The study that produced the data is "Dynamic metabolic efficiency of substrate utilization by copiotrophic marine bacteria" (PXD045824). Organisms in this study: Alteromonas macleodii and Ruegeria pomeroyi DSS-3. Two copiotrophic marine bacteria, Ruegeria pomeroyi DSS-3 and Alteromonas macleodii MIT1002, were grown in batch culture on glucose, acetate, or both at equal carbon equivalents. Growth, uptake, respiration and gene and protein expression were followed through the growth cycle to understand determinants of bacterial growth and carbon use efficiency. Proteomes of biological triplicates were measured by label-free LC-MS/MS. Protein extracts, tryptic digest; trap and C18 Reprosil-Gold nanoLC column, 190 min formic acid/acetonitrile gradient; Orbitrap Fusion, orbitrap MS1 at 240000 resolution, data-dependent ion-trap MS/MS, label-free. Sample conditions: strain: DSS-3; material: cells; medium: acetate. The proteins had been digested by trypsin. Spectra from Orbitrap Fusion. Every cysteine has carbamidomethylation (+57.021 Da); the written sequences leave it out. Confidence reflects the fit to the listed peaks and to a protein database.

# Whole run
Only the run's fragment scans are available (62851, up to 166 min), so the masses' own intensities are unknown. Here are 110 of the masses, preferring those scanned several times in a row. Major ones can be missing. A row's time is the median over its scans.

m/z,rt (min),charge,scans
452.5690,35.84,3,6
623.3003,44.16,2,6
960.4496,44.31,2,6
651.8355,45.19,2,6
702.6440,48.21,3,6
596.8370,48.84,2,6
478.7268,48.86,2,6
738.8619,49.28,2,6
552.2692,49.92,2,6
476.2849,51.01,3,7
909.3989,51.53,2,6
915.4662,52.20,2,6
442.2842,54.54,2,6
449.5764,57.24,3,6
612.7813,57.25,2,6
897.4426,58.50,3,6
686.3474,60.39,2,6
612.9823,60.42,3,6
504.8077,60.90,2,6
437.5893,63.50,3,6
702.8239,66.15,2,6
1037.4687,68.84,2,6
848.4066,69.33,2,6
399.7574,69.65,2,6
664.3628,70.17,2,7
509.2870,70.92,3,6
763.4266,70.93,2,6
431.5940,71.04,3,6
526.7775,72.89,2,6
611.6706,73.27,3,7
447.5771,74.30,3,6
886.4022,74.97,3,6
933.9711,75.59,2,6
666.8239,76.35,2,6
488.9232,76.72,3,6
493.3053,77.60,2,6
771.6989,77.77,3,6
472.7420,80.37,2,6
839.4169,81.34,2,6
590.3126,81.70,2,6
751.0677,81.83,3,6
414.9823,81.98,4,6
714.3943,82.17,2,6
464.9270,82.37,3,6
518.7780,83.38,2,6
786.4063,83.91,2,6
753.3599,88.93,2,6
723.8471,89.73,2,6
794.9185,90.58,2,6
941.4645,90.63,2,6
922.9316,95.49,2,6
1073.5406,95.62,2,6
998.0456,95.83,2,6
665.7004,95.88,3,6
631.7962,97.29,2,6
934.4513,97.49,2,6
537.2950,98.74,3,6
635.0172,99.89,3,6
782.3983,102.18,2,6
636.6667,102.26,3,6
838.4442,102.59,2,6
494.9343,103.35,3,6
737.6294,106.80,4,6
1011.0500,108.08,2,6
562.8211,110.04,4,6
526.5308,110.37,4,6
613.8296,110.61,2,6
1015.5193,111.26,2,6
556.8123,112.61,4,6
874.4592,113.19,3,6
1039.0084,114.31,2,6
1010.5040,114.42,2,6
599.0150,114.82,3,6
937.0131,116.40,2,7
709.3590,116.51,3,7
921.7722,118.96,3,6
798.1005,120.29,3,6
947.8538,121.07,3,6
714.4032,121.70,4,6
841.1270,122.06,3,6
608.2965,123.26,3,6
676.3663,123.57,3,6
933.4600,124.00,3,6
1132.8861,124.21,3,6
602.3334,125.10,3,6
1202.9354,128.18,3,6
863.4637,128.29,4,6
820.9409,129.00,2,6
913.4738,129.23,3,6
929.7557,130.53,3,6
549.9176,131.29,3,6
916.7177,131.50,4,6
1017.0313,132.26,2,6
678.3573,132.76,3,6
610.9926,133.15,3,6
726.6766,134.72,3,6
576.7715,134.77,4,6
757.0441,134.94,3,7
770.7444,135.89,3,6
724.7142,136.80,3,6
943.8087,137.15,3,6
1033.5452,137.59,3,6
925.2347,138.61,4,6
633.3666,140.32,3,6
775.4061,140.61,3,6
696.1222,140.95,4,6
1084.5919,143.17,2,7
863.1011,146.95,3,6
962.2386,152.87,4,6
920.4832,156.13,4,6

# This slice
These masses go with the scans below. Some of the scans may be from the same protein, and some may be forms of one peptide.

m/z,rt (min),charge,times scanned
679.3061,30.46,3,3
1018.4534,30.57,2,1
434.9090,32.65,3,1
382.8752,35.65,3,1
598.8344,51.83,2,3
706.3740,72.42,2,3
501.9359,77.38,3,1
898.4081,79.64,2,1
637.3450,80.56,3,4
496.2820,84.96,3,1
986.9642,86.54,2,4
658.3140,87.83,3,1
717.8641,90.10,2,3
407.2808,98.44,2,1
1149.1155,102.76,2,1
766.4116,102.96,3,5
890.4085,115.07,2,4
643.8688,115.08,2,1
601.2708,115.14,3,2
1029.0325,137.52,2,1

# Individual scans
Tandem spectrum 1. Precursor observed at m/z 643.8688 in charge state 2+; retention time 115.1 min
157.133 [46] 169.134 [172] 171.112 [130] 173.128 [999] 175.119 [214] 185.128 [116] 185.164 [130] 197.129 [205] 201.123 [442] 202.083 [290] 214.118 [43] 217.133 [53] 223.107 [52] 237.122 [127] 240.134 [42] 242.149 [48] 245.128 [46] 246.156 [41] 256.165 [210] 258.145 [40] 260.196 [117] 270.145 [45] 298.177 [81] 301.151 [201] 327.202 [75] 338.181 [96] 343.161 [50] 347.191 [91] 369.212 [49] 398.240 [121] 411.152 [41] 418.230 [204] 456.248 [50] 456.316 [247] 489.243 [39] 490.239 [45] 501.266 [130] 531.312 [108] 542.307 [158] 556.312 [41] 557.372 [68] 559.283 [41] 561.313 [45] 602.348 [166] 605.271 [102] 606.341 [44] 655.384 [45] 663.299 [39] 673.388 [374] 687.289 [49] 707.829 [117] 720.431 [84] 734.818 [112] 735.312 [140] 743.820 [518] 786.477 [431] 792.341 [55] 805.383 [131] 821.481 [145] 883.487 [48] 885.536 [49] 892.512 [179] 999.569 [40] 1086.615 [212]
First choice: SISNVIAAIAAEK
Est. probability: 0.99
Assigned peaks:
173.128,a2
201.123,b2
256.165,internal IAA
258.145,y2-H2O
270.145,b3-H2O
301.151,internal SNV
327.202,internal NVI
347.191,y3
398.240,internal NVIA
418.230,y4
501.266,b5
531.312,y5
602.348,y6
655.384,y7-H2O
673.388,y7
786.477,y8
885.536,y9
1086.615,y11

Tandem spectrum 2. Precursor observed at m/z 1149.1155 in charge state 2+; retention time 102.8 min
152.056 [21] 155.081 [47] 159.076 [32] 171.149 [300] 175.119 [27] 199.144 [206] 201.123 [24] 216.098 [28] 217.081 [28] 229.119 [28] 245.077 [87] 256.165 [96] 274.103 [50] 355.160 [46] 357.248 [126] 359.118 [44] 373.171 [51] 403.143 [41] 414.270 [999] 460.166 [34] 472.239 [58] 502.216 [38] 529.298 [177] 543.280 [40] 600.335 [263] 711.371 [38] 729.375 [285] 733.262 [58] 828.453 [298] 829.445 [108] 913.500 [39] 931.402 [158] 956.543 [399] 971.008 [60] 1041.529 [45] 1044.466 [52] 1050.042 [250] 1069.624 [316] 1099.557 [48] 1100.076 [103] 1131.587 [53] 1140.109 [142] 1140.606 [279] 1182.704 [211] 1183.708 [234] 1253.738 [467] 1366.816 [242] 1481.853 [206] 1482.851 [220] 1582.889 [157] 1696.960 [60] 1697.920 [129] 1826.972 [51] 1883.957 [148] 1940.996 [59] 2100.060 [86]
First choice: VVGTDENTDIALLKVEADGPLK
Est. probability: 0.99
Assigned peaks:
155.081,internal GP
159.076,internal GT
171.149,a2
199.144,b2
201.123,internal DI-CO
216.098,internal NT
217.081,internal TD
229.119,internal DI
245.077,internal DE
256.165,b3
274.103,internal GTD
357.248,y3
359.118,internal DEN
373.171,internal VGTD
403.143,internal GTDE
414.270,y4
460.166,internal TDEN
472.239,b5
529.298,y5
600.335,y6
711.371,y7-H2O
729.375,y7
828.453,y8
913.500,y17(2+)
931.402,b9
956.543,y9
971.008,b19(2+)
1041.529,y20-NH3(2+)
1044.466,b10
1050.042,y20(2+)
1069.624,y10
1140.109,precursor-H2O(2+)
1140.606,precursor-NH3(2+)
1182.704,y11
1183.708,y11 iso1
1253.738,y12
1366.816,y13
1481.853,y14
1482.851,y14 iso1
1582.889,y15
1696.960,y16
1697.920,b16
1883.957,b18
1940.996,b19

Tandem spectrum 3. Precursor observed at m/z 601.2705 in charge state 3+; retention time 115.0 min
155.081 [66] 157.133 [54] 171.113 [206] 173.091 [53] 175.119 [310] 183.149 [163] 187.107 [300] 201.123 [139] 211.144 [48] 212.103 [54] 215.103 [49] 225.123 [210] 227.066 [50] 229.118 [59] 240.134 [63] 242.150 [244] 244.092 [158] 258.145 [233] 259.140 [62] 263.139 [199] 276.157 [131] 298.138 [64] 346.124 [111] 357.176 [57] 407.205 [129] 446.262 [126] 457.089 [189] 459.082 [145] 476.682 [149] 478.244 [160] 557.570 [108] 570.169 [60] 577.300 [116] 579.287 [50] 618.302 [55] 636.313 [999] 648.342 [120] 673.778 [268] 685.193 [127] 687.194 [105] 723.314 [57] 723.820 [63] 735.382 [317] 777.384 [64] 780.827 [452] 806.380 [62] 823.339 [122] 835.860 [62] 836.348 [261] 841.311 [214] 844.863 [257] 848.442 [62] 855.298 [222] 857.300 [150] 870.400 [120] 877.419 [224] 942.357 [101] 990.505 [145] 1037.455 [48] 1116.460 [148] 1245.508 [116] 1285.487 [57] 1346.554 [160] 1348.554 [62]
First choice: IQDVTEDMAEAMGLEK with a sodium ion in place of a proton (+21.982 Da); the site is not settled
Est. probability: 0.90
Assigned peaks:
225.123,b2-NH3
242.150,b2
258.145,y2-H2O
276.157,y2
357.176,b3
446.262,y4
577.300,y5
648.342,y6
673.778,y12(2+)
723.314,y13(2+)
723.820,y13(2+) iso1
777.384,y7
780.827,y14(2+)
823.339,b7
835.860,y15-H2O(2+)
836.348,y15-NH3(2+)
844.863,y15(2+)
1116.460,y10
1245.508,y11
1346.554,y12

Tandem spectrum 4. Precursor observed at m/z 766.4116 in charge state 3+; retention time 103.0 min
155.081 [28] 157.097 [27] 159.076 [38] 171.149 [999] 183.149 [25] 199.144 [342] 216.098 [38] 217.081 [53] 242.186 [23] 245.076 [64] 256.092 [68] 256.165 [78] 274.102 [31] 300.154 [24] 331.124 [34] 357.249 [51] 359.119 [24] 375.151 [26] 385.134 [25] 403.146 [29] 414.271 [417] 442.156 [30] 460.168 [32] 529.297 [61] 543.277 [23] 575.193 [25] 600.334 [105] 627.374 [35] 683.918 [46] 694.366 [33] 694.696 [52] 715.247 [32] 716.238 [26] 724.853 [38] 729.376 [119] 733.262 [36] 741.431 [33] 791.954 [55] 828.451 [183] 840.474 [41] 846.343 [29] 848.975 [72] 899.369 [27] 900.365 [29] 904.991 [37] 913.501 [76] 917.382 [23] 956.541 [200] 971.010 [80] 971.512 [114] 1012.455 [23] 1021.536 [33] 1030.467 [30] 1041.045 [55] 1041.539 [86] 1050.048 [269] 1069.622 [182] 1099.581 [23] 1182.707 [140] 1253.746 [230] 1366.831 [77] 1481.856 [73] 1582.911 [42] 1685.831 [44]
Same neutral mass as scan 2, in a different charge state and at about the same time. Shared peaks include that scan's y10, y11, y12, y13, y14, y15, y17(2+) and y20(2+).
First choice: VVGTDENTDIALLKVEADGPLK
Est. probability: 0.99
Assigned peaks:
155.081,internal GP
157.097,internal VG
159.076,internal GT
171.149,a2
199.144,b2
216.098,internal NT
217.081,internal TD
242.186,y2-H2O
245.076,internal DE
256.092,internal GTD-H2O
256.165,b3
274.102,internal GTD
300.154,internal DIA
331.124,internal NTD
357.249,y3
359.119,internal DEN
403.146,internal GTDE
414.271,y4
460.168,internal TDEN
529.297,y5
600.334,y6
627.374,y12(2+)
683.918,y13(2+)
729.376,y7
741.431,y14(2+)
791.954,y15(2+)
828.451,y8
848.975,y16(2+)
904.991,y17-NH3(2+)
913.501,y17(2+)
956.541,y9
1021.536,y19(2+)
1041.045,y20-H2O(2+)
1041.539,y20-NH3(2+)
1050.048,y20(2+)
1069.622,y10
1099.581,y21(2+)
1182.707,y11
1253.746,y12
1366.831,y13
1481.856,y14
1582.911,y15

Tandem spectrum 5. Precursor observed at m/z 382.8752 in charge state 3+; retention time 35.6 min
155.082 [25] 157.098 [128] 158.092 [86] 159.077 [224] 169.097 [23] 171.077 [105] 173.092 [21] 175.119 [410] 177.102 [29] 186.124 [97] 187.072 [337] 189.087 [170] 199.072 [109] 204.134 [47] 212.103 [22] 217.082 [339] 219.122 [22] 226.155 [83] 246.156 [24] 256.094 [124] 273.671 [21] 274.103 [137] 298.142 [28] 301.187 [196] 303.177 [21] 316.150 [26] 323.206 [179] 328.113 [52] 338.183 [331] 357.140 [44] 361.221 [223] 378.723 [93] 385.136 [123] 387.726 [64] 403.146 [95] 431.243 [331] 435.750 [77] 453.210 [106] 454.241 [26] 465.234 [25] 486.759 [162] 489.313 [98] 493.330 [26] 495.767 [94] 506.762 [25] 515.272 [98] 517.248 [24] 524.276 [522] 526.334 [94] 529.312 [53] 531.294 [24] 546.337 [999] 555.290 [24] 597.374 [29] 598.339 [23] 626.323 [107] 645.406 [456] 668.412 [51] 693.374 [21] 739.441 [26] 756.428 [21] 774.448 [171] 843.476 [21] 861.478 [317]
First choice: VGESEVGKSVR
Est. probability: 0.99
Assigned peaks:
157.098,b2
158.092,y1-NH3
159.077,internal GE-CO
175.119,y1
186.124,internal GK
187.072,internal GE
189.087,internal ES-CO
199.072,internal ES-H2O
217.082,internal ES
256.094,internal GES-H2O
273.671,y5(2+)
274.103,internal GES
298.142,internal SEV-H2O
316.150,internal SEV
323.206,y6(2+)
361.221,y3
378.723,y7-H2O(2+)
387.726,y7(2+)
403.146,internal GESE
431.243,y8(2+)
486.759,b10(2+)
489.313,y4
495.767,y9(2+)
515.272,y10-H2O(2+)
524.276,y10(2+)
529.312,y5-NH3
546.337,y5
645.406,y6
774.448,y7
843.476,y8-H2O
861.478,y8

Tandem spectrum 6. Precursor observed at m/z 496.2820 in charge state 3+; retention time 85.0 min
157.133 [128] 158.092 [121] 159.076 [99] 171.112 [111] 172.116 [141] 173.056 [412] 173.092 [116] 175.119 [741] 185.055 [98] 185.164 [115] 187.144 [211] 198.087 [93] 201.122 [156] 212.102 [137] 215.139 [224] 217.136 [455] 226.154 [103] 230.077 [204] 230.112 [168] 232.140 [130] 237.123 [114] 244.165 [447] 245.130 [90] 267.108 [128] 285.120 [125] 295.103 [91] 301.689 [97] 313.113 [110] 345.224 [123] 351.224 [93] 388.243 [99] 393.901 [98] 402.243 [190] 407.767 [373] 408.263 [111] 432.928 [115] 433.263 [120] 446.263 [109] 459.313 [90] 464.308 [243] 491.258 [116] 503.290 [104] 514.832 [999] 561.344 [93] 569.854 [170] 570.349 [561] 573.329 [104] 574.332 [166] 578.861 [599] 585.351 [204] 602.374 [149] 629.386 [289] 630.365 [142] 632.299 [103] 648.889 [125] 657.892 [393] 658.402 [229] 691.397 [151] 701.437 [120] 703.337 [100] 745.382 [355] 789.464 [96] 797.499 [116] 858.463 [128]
First choice: DGGTQTILVTLGRR
Est. probability: 0.99
Assigned peaks:
158.092,y1-NH3
159.076,internal GT
171.112,internal LG
173.056,b2
175.119,y1
187.144,internal TI-CO
201.122,internal VT
212.102,internal TQ-H2O
215.139,internal TI
230.077,b3
230.112,internal TQ
301.689,y5(2+)
313.113,b4-H2O
351.224,y6(2+)
388.243,y3
407.767,y7(2+)
464.308,y8(2+)
514.832,y9(2+)
569.854,y10-H2O(2+)
570.349,y10-NH3(2+)
578.861,y10(2+)
585.351,y5-NH3
602.374,y5
629.386,y11(2+)
648.889,y12-H2O(2+)
657.892,y12(2+)
701.437,y6
797.499,y7-NH3

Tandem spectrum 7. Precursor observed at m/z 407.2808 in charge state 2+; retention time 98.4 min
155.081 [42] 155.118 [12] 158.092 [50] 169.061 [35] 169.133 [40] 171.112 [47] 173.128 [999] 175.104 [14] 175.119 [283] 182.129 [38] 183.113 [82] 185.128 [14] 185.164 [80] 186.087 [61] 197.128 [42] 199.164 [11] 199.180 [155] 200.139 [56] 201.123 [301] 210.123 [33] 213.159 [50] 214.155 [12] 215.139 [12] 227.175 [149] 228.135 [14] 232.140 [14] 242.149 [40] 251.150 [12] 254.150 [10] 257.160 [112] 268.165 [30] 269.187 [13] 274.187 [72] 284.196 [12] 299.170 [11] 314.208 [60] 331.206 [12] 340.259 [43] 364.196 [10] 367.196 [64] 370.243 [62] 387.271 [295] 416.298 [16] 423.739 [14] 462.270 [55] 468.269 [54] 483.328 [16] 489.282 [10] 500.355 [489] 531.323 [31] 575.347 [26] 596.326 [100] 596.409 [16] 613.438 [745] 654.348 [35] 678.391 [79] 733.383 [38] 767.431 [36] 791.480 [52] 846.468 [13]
First choice: SLLLLVR
Est. probability: 0.98
Assigned peaks:
158.092,y1-NH3
173.128,a2
175.119,y1
183.113,b2-H2O
185.164,internal LV-CO
199.180,internal LL-CO
201.123,b2
213.159,internal LV
227.175,internal LL
257.160,y2-NH3
274.187,y2
314.208,b3
340.259,internal LLL
370.243,y3-NH3
387.271,y3
483.328,y4-NH3
500.355,y4
596.409,y5-NH3
613.438,y5
Looks chimeric with: AGIGQLFDRLK, charge 3, m/z 406.57; its peaks: b3 242.149, b4 299.170, y3 416.298, y4 531.323, y5 678.391, y6 791.480

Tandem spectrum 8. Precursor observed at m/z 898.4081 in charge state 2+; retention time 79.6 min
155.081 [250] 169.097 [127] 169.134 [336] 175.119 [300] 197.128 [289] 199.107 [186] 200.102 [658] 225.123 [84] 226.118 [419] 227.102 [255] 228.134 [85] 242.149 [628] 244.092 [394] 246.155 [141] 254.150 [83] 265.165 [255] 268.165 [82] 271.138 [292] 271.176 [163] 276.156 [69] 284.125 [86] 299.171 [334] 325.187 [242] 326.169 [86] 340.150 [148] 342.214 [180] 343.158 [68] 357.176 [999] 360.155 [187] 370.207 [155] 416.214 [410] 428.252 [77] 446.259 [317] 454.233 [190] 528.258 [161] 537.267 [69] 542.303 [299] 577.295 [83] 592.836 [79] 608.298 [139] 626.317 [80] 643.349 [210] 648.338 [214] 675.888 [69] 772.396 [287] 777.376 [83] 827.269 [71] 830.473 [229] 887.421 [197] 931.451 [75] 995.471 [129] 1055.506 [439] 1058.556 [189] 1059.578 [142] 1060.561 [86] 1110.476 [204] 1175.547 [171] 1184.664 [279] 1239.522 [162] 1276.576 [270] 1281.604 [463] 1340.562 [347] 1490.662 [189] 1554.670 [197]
Against scan 3, this peptide measures about 5.99 Da lighter. Recurring here: that scan's b2, b3, y2, y4, y5, y6 and y7. Shifted by that mass: that scan's y10 to 1110.476, y11 to 1239.522, y12 to 1340.562.
First choice: IQDVTEDM[+15.9949]AEAMGLEK
Est. probability: 0.99
Assigned peaks:
225.123,b2-NH3
242.149,b2
276.156,y2
340.150,b3-NH3
343.158,internal QDV
357.176,b3
428.252,y4-H2O
446.259,y4
577.295,y5
648.338,y6
777.376,y7
931.451,y9-CH4SO
995.471,y9
1110.476,y10
1239.522,y11
1276.576,y12-CH4SO
1340.562,y12
1490.662,y14-CH4SO
1554.670,y14

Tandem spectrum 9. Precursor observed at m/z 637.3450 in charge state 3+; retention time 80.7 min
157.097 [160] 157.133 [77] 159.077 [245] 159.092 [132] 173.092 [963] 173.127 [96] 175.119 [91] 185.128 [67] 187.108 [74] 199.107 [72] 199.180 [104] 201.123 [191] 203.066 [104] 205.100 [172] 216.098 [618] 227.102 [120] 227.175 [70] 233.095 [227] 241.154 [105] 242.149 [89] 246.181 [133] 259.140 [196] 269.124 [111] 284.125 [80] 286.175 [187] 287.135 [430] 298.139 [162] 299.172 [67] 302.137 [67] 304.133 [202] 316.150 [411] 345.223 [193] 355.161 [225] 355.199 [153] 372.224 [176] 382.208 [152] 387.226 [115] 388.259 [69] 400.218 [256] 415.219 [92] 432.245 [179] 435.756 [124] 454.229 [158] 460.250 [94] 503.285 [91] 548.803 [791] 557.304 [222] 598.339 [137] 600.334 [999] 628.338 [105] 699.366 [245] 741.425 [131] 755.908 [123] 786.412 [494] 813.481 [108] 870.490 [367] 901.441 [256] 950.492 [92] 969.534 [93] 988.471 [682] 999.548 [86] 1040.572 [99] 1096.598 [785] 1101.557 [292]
First choice: TGGALISDVPEGPAKEAGLK
Est. probability: 0.99
Assigned peaks:
157.133,internal AL-CO
159.077,b2
173.127,internal IS-CO
185.128,internal AL
199.107,internal PE-CO
199.180,internal LI-CO
201.123,internal IS
203.066,internal SD
216.098,b3
227.102,internal PE
227.175,internal LI
242.149,internal GAL
259.140,a4
269.124,b4-H2O
284.125,internal PEG
287.135,b4
298.139,internal ISD-H2O
299.172,internal GGAL
302.137,internal SDV
316.150,internal ISD
355.161,internal EGPA
372.224,a5
382.208,b5-H2O
388.259,y4
400.218,b5
415.219,internal ISDV
435.756,y9(2+)
548.803,y11(2+)
598.339,y12(2+)
600.334,b7
699.366,y14(2+)
755.908,y15(2+)
813.481,y8
999.548,y10
1096.598,y11
Looks chimeric with: TALSDWPAGEVK, charge 2, m/z 637.32; its peaks: b2 173.092, y2 246.181, b3 286.175, y4 432.245, y5 503.285, y7 786.412, y8 901.441, y9 988.471, y10 1101.557

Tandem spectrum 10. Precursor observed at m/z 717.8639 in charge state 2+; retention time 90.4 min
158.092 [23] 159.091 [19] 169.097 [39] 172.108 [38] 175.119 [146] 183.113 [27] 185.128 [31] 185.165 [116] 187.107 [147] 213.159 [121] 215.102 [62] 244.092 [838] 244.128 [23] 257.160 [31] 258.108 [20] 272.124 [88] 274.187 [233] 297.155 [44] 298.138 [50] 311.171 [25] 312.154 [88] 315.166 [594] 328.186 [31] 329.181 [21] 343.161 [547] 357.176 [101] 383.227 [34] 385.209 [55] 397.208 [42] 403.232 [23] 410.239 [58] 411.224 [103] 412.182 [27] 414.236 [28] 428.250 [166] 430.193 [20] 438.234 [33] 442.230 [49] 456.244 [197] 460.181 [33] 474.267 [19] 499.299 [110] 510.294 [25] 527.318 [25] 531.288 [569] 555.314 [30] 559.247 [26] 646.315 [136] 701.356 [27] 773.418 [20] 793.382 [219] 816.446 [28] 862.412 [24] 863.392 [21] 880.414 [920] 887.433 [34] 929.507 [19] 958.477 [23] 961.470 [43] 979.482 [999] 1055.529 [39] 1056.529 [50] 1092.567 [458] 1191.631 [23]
First choice: AGDVIVSFDGAEVR
Est. probability: 0.99
Assigned peaks:
158.092,y1-NH3
169.097,internal VS-H2O
175.119,y1
185.165,internal VI-CO
187.107,internal VS
213.159,internal VI
215.102,internal DV
244.092,b3
257.160,y2-NH3
258.108,internal GAE
272.124,internal GDV
274.187,y2
315.166,a4
328.186,internal DVI
343.161,b4
357.176,internal GAEV
385.209,internal GDVI
403.232,y3
428.250,a5
438.234,b5-H2O
456.244,b5
474.267,y4
527.318,a6
531.288,y5
555.314,b6
646.315,y6
793.382,y7
862.412,y8-H2O
863.392,y8-NH3
880.414,y8
979.482,y9
1092.567,y10
1191.631,y11

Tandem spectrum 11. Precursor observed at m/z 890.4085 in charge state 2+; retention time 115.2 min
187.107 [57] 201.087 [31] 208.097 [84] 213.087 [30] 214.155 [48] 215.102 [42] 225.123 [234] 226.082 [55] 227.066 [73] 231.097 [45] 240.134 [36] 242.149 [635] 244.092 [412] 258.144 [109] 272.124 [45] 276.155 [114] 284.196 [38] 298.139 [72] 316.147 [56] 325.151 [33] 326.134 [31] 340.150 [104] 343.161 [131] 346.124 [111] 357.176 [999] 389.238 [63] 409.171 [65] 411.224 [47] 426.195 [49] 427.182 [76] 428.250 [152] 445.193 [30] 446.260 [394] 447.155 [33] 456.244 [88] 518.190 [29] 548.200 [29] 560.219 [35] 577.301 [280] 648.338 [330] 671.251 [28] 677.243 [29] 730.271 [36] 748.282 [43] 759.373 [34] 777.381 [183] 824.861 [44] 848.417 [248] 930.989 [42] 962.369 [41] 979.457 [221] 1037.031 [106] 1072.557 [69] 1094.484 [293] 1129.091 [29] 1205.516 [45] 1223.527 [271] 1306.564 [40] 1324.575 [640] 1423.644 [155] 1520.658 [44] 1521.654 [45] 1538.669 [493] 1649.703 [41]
Against scan 8, this peptide measures about 16.00 Da lighter. Recurring here: scan 8's b2, b3, y2, y4, y5, y6 and y7. Shifted by that mass: that scan's y9 to 979.457, y10 to 1094.484, y11 to 1223.527, y12 to 1324.575, y14 to 1538.669.
First choice: IQDVTEDMAEAMGLEK
Est. probability: 0.99
Assigned peaks:
187.107,internal DV-CO
201.087,internal AE
213.087,internal TE-H2O
214.155,a2
215.102,internal DV
225.123,b2-NH3
231.097,internal TE
242.149,b2
244.092,internal QD
258.144,y2-H2O
272.124,internal AEA
276.155,y2
298.139,internal DVT-H2O
316.147,internal DVT
340.150,b3-NH3
343.161,internal QDV
346.124,internal TED
357.176,b3
389.238,y3
428.250,y4-H2O
445.193,internal DVTE
446.260,y4
447.155,internal EDMA
456.244,b4
577.301,y5
648.338,y6
759.373,y7-H2O
777.381,y7
824.861,y15-H2O(2+)
848.417,y8
979.457,y9
1094.484,y10
1205.516,y11-H2O
1223.527,y11
1306.564,y12-H2O
1324.575,y12
1423.644,y13
1520.658,y14-H2O
1521.654,y14-NH3
1538.669,y14
1649.703,y15-NH3

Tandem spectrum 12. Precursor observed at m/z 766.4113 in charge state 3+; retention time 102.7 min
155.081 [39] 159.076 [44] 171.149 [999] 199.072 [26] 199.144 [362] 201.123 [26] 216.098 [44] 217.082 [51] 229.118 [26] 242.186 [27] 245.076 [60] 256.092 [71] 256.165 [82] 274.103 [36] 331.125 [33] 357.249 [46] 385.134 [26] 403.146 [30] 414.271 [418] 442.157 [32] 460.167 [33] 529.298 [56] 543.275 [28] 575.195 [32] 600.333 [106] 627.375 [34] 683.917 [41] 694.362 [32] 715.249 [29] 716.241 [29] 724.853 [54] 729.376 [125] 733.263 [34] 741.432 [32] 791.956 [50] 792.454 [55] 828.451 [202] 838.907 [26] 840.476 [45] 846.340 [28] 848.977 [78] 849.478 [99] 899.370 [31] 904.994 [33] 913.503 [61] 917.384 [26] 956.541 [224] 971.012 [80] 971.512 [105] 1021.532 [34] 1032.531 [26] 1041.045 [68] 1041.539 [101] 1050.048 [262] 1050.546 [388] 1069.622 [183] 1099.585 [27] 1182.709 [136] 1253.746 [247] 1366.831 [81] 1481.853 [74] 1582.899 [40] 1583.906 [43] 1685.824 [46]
The same precursor as scan 4 and at about the same time. Recurring here: scan 4's y14(2+), y15, y15(2+), y16(2+), y17(2+), y19(2+), y20(2+) and y21(2+).
First choice: VVGTDENTDIALLKVEADGPLK
Est. probability: 0.99
Assigned peaks:
155.081,internal GP
159.076,internal GT
171.149,a2
199.072,internal TD-H2O
199.144,b2
201.123,internal DI-CO
216.098,internal NT
217.082,internal TD
229.118,internal DI
242.186,y2-H2O
245.076,internal DE
256.092,internal GTD-H2O
256.165,b3
274.103,internal GTD
331.125,internal NTD
357.249,y3
403.146,internal GTDE
414.271,y4
460.167,internal TDEN
529.298,y5
600.333,y6
627.375,y12(2+)
683.917,y13(2+)
729.376,y7
741.432,y14(2+)
791.956,y15(2+)
792.454,y15(2+) iso1
828.451,y8
848.977,y16(2+)
849.478,y16(2+) iso1
904.994,y17-NH3(2+)
913.503,y17(2+)
956.541,y9
1021.532,y19(2+)
1041.045,y20-H2O(2+)
1041.539,y20-NH3(2+)
1050.048,y20(2+)
1050.546,y20(2+) iso1
1069.622,y10
1099.585,y21(2+)
1182.709,y11
1253.746,y12
1366.831,y13
1481.853,y14
1582.899,y15
1583.906,y15 iso1

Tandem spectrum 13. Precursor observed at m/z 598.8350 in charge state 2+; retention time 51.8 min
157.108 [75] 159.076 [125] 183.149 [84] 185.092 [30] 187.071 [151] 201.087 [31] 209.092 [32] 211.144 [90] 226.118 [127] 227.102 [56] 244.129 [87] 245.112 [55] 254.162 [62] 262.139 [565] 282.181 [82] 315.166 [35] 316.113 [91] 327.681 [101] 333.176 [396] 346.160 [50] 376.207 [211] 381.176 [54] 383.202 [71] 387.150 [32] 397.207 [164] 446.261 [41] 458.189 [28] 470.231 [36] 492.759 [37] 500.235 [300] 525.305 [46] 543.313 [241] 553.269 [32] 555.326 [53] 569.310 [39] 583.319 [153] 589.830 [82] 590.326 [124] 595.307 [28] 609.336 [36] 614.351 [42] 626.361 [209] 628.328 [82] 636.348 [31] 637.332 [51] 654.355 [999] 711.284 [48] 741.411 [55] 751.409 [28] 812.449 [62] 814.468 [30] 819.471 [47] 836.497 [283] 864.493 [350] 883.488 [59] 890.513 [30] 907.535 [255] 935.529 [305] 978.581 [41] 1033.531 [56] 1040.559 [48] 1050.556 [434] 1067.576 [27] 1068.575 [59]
First choice: RPESLAPLADK
Est. probability: 0.99
Assigned peaks:
159.076,internal AD-CO
183.149,internal PL-CO
187.071,internal AD
209.092,internal PE-H2O
211.144,internal PL
227.102,internal PE
244.129,y2-H2O
245.112,y2-NH3
254.162,b2
262.139,y2
282.181,internal LAP
315.166,y3-H2O
327.681,b6(2+)
333.176,y3
376.207,b7(2+)
383.202,b3
397.207,internal PLAD
446.261,y4
470.231,b4
525.305,y5-H2O
543.313,y5
555.326,a5
583.319,b5
589.830,precursor-H2O(2+)
590.326,precursor-NH3(2+)
595.307,internal PESLAP
614.351,y6
626.361,a6
636.348,b6-H2O
637.332,b6-NH3
654.355,b6
751.409,b7
814.468,y8
836.497,a8
864.493,b8
907.535,a9
935.529,b9
1033.531,b10-NH3
1040.559,y10
1050.556,b10

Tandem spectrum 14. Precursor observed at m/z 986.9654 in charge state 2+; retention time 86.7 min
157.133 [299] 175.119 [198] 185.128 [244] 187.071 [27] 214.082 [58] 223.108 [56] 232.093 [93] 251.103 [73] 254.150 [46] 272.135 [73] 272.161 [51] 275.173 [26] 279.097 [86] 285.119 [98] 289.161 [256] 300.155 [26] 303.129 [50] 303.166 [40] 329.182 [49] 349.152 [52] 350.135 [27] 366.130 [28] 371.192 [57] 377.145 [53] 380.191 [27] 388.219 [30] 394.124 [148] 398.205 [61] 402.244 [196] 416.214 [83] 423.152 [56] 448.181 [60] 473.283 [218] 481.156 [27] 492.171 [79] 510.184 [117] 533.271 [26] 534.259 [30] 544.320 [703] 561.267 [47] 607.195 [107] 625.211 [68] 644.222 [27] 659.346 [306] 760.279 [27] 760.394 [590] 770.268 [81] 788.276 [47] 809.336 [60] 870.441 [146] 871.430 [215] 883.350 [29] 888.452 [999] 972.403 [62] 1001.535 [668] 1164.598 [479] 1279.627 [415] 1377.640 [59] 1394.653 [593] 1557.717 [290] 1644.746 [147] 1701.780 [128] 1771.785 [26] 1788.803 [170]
First choice: ALSGSYDDYIQTDAAINR
Est. probability: 0.99
Assigned peaks:
157.133,a2
175.119,y1
185.128,b2
187.071,internal DA
214.082,internal SGS-H2O
223.108,internal SY-CO
232.093,internal SGS
251.103,internal SY
254.150,b3-H2O
272.135,y2-NH3
272.161,b3
279.097,internal YD
289.161,y2
329.182,b4
366.130,internal SYD
371.192,internal DAAI
388.219,a5
394.124,internal YDD
398.205,b5-H2O
402.244,y3
416.214,b5
423.152,internal GSYD
473.283,y4
481.156,internal SYDD
544.320,y5
561.267,b6-H2O
659.346,y6
760.394,y7
809.336,b8
870.441,y8-H2O
871.430,y8-NH3
888.452,y8
1001.535,y9
1164.598,y10
1279.627,y11
1394.653,y12
1557.717,y13
1644.746,y14
1701.780,y15
1771.785,y16-NH3
1788.803,y16

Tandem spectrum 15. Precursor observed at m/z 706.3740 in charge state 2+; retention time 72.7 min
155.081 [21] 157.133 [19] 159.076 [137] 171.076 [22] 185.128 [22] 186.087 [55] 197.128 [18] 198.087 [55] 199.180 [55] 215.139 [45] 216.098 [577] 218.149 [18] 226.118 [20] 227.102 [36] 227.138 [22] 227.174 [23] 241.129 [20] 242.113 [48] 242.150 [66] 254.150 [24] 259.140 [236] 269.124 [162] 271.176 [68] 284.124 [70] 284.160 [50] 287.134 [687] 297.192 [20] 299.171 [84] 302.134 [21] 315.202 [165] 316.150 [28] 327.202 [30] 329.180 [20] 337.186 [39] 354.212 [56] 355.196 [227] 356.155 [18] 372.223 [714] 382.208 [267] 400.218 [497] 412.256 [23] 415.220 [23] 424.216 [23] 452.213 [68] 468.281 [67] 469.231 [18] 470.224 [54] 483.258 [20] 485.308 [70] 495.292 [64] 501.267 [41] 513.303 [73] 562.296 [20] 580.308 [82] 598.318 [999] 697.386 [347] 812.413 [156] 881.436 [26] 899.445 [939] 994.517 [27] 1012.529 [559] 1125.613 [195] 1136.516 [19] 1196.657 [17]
Compared with scan 9, the neutral mass is about 498.28 Da lighter. The peaks in common include scan 9's b2, b3, b4 and b5. Shifted by that mass: scan 9's y8 to 315.202 (y3 here), y10 to 501.267 (y5 here), y11 to 598.318 (y6 here).
First choice: TGGALISDVPEGPAK
Est. probability: 0.99
Assigned peaks:
155.081,internal GP
157.133,internal AL-CO
159.076,b2
185.128,internal AL
186.087,internal GGA
197.128,internal VP
198.087,b3-H2O
199.180,internal LI-CO
216.098,b3
218.149,y2
226.118,internal GPA
227.102,internal PE
227.174,internal LI
242.150,internal GAL
259.140,a4
269.124,b4-H2O
284.124,internal PEG
287.134,b4
297.192,y3-H2O
299.171,internal GGAL
302.134,internal SDV
315.202,y3
316.150,internal ISD
354.212,y4-H2O
355.196,y4-NH3
372.223,y4
382.208,b5-H2O
400.218,b5
415.220,internal ISDV
452.213,internal PEGPA
483.258,y5-H2O
485.308,a6
495.292,b6-H2O
501.267,y5
513.303,b6
580.308,y6-H2O
598.318,y6
697.386,y7
812.413,y8
881.436,y9-H2O
899.445,y9
994.517,y10-H2O
1012.529,y10
1125.613,y11
1196.657,y12

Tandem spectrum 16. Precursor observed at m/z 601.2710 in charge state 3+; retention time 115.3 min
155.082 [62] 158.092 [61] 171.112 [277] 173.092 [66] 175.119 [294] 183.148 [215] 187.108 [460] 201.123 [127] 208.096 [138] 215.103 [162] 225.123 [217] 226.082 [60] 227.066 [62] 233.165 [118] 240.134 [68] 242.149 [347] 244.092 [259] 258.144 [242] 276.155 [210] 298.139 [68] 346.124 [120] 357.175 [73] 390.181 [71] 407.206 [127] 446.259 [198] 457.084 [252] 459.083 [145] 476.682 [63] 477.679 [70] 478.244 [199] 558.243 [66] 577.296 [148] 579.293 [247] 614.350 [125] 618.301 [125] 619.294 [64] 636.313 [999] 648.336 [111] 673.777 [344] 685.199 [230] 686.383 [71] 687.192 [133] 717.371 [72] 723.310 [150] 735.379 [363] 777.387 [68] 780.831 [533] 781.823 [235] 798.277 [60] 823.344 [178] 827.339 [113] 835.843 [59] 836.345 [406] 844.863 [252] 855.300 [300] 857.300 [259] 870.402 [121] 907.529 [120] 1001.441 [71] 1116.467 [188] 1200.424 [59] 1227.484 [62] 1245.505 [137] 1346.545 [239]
The same precursor as scan 3 and at about the same time. A modification may sit on another residue here, which would move the fragments between the two sites. The peaks in common include scan 3's y6, y10, y11, y12, y12(2+), y13(2+), y14(2+) and y15(2+).
First choice: IQDVTEDMAEAMGLEK with a sodium ion in place of a proton (+21.982 Da); the site is not settled
Est. probability: 0.90
Assigned peaks:
225.123,b2-NH3
242.149,b2
258.144,y2-H2O
276.155,y2
346.124,internal TED
357.175,b3
446.259,y4
577.296,y5
648.336,y6
673.777,y12(2+)
723.310,y13(2+)
780.831,y14(2+)
835.843,y15-H2O(2+)
836.345,y15-NH3(2+)
844.863,y15(2+)
870.402,y8
1001.441,y9
1116.467,y10
1227.484,y11-H2O
1245.505,y11
1346.545,y12

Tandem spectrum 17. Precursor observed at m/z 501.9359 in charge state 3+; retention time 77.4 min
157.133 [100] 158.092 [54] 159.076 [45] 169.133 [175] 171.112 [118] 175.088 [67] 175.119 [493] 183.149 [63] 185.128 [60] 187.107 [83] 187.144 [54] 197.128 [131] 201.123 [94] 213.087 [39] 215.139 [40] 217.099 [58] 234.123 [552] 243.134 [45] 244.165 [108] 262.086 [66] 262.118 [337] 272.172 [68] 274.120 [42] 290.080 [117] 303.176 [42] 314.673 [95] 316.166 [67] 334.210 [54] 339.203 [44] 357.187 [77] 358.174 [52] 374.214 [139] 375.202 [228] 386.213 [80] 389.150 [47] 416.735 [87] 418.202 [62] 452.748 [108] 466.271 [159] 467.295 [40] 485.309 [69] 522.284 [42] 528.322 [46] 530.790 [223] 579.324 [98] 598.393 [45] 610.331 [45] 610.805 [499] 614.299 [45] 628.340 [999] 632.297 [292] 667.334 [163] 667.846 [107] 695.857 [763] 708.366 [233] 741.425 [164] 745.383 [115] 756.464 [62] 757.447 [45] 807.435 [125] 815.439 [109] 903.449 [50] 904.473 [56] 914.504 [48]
First choice: IGLCEVSAETLRR
Est. probability: 0.99
Assigned peaks:
158.092,y1-NH3
171.112,b2
175.119,y1
389.150,internal CEV
416.735,y7(2+)
466.271,y8(2+)
528.322,y4-NH3
530.790,y9(2+)
610.805,y10(2+)
695.857,y12(2+)
815.439,y7-NH3
914.504,y8-NH3
Looks chimeric with: KLAATISALEEAQR, charge 3, m/z 500.95; its peaks: y2 303.176, y3 374.214, b5 485.309, b6 598.393, y5 632.297, y6 745.383, b8 756.464, y8 903.449

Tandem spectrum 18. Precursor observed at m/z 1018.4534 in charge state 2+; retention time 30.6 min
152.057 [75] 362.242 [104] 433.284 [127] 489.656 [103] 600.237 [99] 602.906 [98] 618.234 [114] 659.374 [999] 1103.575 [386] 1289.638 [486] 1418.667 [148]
First choice: AGSGSEEEGEGGQTTPEASKK
Est. probability: 0.90
Assigned peaks:
362.242,y3
433.284,y4
600.237,b7-H2O
618.234,b7
659.374,y6
1103.575,y11
1289.638,y13
1418.667,y14

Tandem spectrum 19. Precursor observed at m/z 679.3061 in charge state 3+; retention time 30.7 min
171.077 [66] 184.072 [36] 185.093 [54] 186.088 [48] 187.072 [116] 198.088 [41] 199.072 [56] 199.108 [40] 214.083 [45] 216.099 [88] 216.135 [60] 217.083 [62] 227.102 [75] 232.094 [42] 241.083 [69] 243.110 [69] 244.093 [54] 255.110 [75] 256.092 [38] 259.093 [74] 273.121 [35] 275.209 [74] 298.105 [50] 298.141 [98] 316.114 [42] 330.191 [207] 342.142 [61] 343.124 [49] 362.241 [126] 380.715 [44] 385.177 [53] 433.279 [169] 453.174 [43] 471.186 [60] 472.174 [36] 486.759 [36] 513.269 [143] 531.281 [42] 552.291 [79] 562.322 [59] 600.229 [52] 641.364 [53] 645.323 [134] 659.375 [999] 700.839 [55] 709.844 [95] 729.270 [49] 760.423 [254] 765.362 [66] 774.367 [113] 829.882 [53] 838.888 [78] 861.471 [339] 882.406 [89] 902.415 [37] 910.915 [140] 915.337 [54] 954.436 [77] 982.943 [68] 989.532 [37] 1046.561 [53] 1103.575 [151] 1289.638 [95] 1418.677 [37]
The same neutral mass as scan 18, at another charge and at about the same time. The peaks in common include scan 18's y3, y4, y6, y11, y13 and y14.
First choice: AGSGSEEEGEGGQTTPEASKK
Est. probability: 0.99
Assigned peaks:
186.088,internal GQ
187.072,internal EG
198.088,b3-H2O
199.072,internal SE-H2O
199.108,internal TP
214.083,internal SGS-H2O
216.099,b3
216.135,internal SK
217.083,internal SE
227.102,internal PE
232.094,internal SGS
241.083,internal EE-H2O
243.110,internal GGQ
244.093,internal GEG
255.110,b4-H2O
259.093,internal EE
273.121,b4
275.209,y2
298.105,internal EEG-H2O
298.141,internal PEA
316.114,internal EEG
330.191,y6(2+)
342.142,b5-H2O
362.241,y3
380.715,y7(2+)
433.279,y4
471.186,b6-H2O
486.759,y9-NH3(2+)
513.269,internal PEASK
552.291,y11(2+)
562.322,y5
600.229,b7-H2O
641.364,y6-H2O
645.323,y13(2+)
659.375,y6
700.839,y14-H2O(2+)
709.844,y14(2+)
729.270,b8-H2O
760.423,y7
765.362,y15-H2O(2+)
774.367,y15(2+)
829.882,y16-H2O(2+)
838.888,y16(2+)
861.471,y8
882.406,y17(2+)
910.915,y18(2+)
915.337,b10-H2O
954.436,y19(2+)
982.943,y20(2+)
989.532,y9
1046.561,y10
1103.575,y11
1289.638,y13
1418.677,y14

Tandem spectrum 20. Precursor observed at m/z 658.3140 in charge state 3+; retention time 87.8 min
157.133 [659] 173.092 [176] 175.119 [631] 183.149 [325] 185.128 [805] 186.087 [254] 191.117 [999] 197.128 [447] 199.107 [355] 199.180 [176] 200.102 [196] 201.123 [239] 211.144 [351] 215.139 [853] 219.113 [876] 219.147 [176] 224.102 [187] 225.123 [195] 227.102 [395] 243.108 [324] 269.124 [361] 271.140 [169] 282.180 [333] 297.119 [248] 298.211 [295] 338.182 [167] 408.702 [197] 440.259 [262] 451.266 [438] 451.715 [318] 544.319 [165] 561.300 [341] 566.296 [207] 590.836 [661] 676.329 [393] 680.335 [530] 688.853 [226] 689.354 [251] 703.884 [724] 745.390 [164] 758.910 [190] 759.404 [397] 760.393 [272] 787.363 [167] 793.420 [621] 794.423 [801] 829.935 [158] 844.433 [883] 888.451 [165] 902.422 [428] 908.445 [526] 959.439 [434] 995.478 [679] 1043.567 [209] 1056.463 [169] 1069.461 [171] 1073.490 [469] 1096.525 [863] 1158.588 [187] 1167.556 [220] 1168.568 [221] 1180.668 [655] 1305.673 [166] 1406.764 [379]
The same neutral mass as scan 14, at another charge. Shared peaks include scan 14's b2, y1, y5, y7 and y8.
First choice: ALSGSYDDYIQTDAAINR
Est. probability: 0.90
Assigned peaks:
157.133,a2
175.119,y1
185.128,b2
544.319,y5
760.393,y7
888.451,y8
Looks chimeric with: FATSDLNDLYR, charge 2, m/z 657.82; its peaks: b2 219.113, y2 338.182, y3 451.266, y4 566.296, y5 680.335, y6 793.420, y7 908.445, y8 995.478, y9 1096.525, y10 1167.556

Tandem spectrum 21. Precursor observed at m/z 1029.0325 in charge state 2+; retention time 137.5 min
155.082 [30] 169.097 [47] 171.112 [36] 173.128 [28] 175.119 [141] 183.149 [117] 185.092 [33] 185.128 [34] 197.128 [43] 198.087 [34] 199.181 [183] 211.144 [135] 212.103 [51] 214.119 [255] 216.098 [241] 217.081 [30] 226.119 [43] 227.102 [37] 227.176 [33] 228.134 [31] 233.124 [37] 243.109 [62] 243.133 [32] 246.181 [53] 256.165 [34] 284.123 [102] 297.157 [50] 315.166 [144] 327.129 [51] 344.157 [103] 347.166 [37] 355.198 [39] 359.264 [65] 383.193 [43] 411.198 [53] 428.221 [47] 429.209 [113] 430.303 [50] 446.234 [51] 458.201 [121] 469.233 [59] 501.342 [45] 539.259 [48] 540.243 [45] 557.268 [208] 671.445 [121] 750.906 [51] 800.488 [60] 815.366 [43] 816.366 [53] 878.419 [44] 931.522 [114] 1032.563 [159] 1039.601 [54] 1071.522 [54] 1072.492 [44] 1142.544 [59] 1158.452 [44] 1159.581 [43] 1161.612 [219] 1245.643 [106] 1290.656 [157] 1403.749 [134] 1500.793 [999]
First choice: VNTNQPIEETMEGLAALVK
Est. probability: 0.99
Assigned peaks:
171.112,internal GL
183.149,internal PI-CO
185.128,internal LA
198.087,internal NT-H2O
211.144,internal PI
214.119,b2
216.098,internal NT
226.119,internal QP
243.109,internal NQ
243.133,internal IE
246.181,y2
256.165,internal LAA
297.157,b3-H2O
315.166,b3
344.157,internal TNQ
359.264,y3
411.198,b4-H2O
429.209,b4
430.303,y4
458.201,internal NTNQ
469.233,internal PIEE
501.342,y5
539.259,b5-H2O
540.243,b5-NH3
557.268,b5
671.445,y7
750.906,y14(2+)
800.488,y8
931.522,y9
1032.563,y10
1161.612,y11
1290.656,y12
1403.749,y13
1500.793,y14

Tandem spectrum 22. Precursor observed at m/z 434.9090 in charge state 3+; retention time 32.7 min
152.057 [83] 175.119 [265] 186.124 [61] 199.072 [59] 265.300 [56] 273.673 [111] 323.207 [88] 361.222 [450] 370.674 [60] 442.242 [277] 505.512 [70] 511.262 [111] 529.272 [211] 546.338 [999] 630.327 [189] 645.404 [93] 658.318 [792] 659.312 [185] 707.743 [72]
Against scan 5, the neutral mass is about 156.10 Da heavier. The peaks in common include that scan's y1, y3, y5, y5(2+), y6 and y6(2+).
First choice: RVGESEVGKSVR
Est. probability: 0.99
Assigned peaks:
175.119,y1
186.124,internal GK
273.673,y5(2+)
323.207,y6(2+)
361.222,y3
442.242,b4
511.262,b5-H2O
529.272,b5
546.338,y5
630.327,a6
645.404,y6
658.318,b6

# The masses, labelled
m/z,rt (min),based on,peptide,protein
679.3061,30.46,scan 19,AGSGSEEEGEGGQTTPEASKK,Probable periplasmic serine endoprotease DegP-like (Q5LTS9)
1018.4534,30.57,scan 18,AGSGSEEEGEGGQTTPEASKK,Probable periplasmic serine endoprotease DegP-like (Q5LTS9)
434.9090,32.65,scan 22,RVGESEVGKSVR,Probable periplasmic serine endoprotease DegP-like (Q5LTS9)
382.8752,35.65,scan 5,VGESEVGKSVR,Probable periplasmic serine endoprotease DegP-like (Q5LTS9)
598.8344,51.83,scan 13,RPESLAPLADK,Probable periplasmic serine endoprotease DegP-like (Q5LTS9)
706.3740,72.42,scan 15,TGGALISDVPEGPAK,Probable periplasmic serine endoprotease DegP-like (Q5LTS9)
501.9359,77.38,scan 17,IGLCEVSAETLRR,"Oxidoreductase, aldo/keto reductase family (Q5LKN6)"
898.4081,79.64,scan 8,IQDVTEDM[+15.9949]AEAMGLEK,Probable periplasmic serine endoprotease DegP-like (Q5LTS9)
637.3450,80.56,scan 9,TGGALISDVPEGPAKEAGLK,Probable periplasmic serine endoprotease DegP-like (Q5LTS9)
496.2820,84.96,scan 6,DGGTQTILVTLGRR,Probable periplasmic serine endoprotease DegP-like (Q5LTS9)
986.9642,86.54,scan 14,ALSGSYDDYIQTDAAINR,Probable periplasmic serine endoprotease DegP-like (Q5LTS9)
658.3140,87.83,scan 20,ALSGSYDDYIQTDAAINR,Probable periplasmic serine endoprotease DegP-like (Q5LTS9)
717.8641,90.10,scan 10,AGDVIVSFDGAEVR,Probable periplasmic serine endoprotease DegP-like (Q5LTS9)
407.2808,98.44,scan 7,SLLLLVR,Probable periplasmic serine endoprotease DegP-like (Q5LTS9)
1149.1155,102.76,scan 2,VVGTDENTDIALLKVEADGPLK,Probable periplasmic serine endoprotease DegP-like (Q5LTS9)
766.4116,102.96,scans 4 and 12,VVGTDENTDIALLKVEADGPLK,Probable periplasmic serine endoprotease DegP-like (Q5LTS9)
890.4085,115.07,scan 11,IQDVTEDMAEAMGLEK,Probable periplasmic serine endoprotease DegP-like (Q5LTS9)
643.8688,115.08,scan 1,SISNVIAAIAAEK,"Oxidoreductase, aldo/keto reductase family (Q5LKN6)"
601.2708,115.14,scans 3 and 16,IQDVTEDMAEAMGLEK + a sodium ion in place of a proton (+21.982 Da) (site open),Probable periplasmic serine endoprotease DegP-like (Q5LTS9)
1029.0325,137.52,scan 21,VNTNQPIEETMEGLAALVK,"Oxidoreductase, aldo/keto reductase family (Q5LKN6)"

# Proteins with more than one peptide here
- Scans 1, 17 and 21: 3 peptides of Oxidoreductase, aldo/keto reductase family (SPOA0345, Q5LKN6). These scans cover residues 125-143, 150-162 and 241-253 of its 327 residues.
- Scans 2, 3, 4, 5, 6, 7, 8, 9, 10, 11, 12, 13, 14, 15, 16, 18, 19, 20 and 22: 12 peptides of Probable periplasmic serine endoprotease DegP-like (SPO1333, Q5LTS9). These scans cover residues 28-38, 135-156, 196-213, 275-324, 332-343, 349-362, 368-388 and 465-471 of its 485 residues.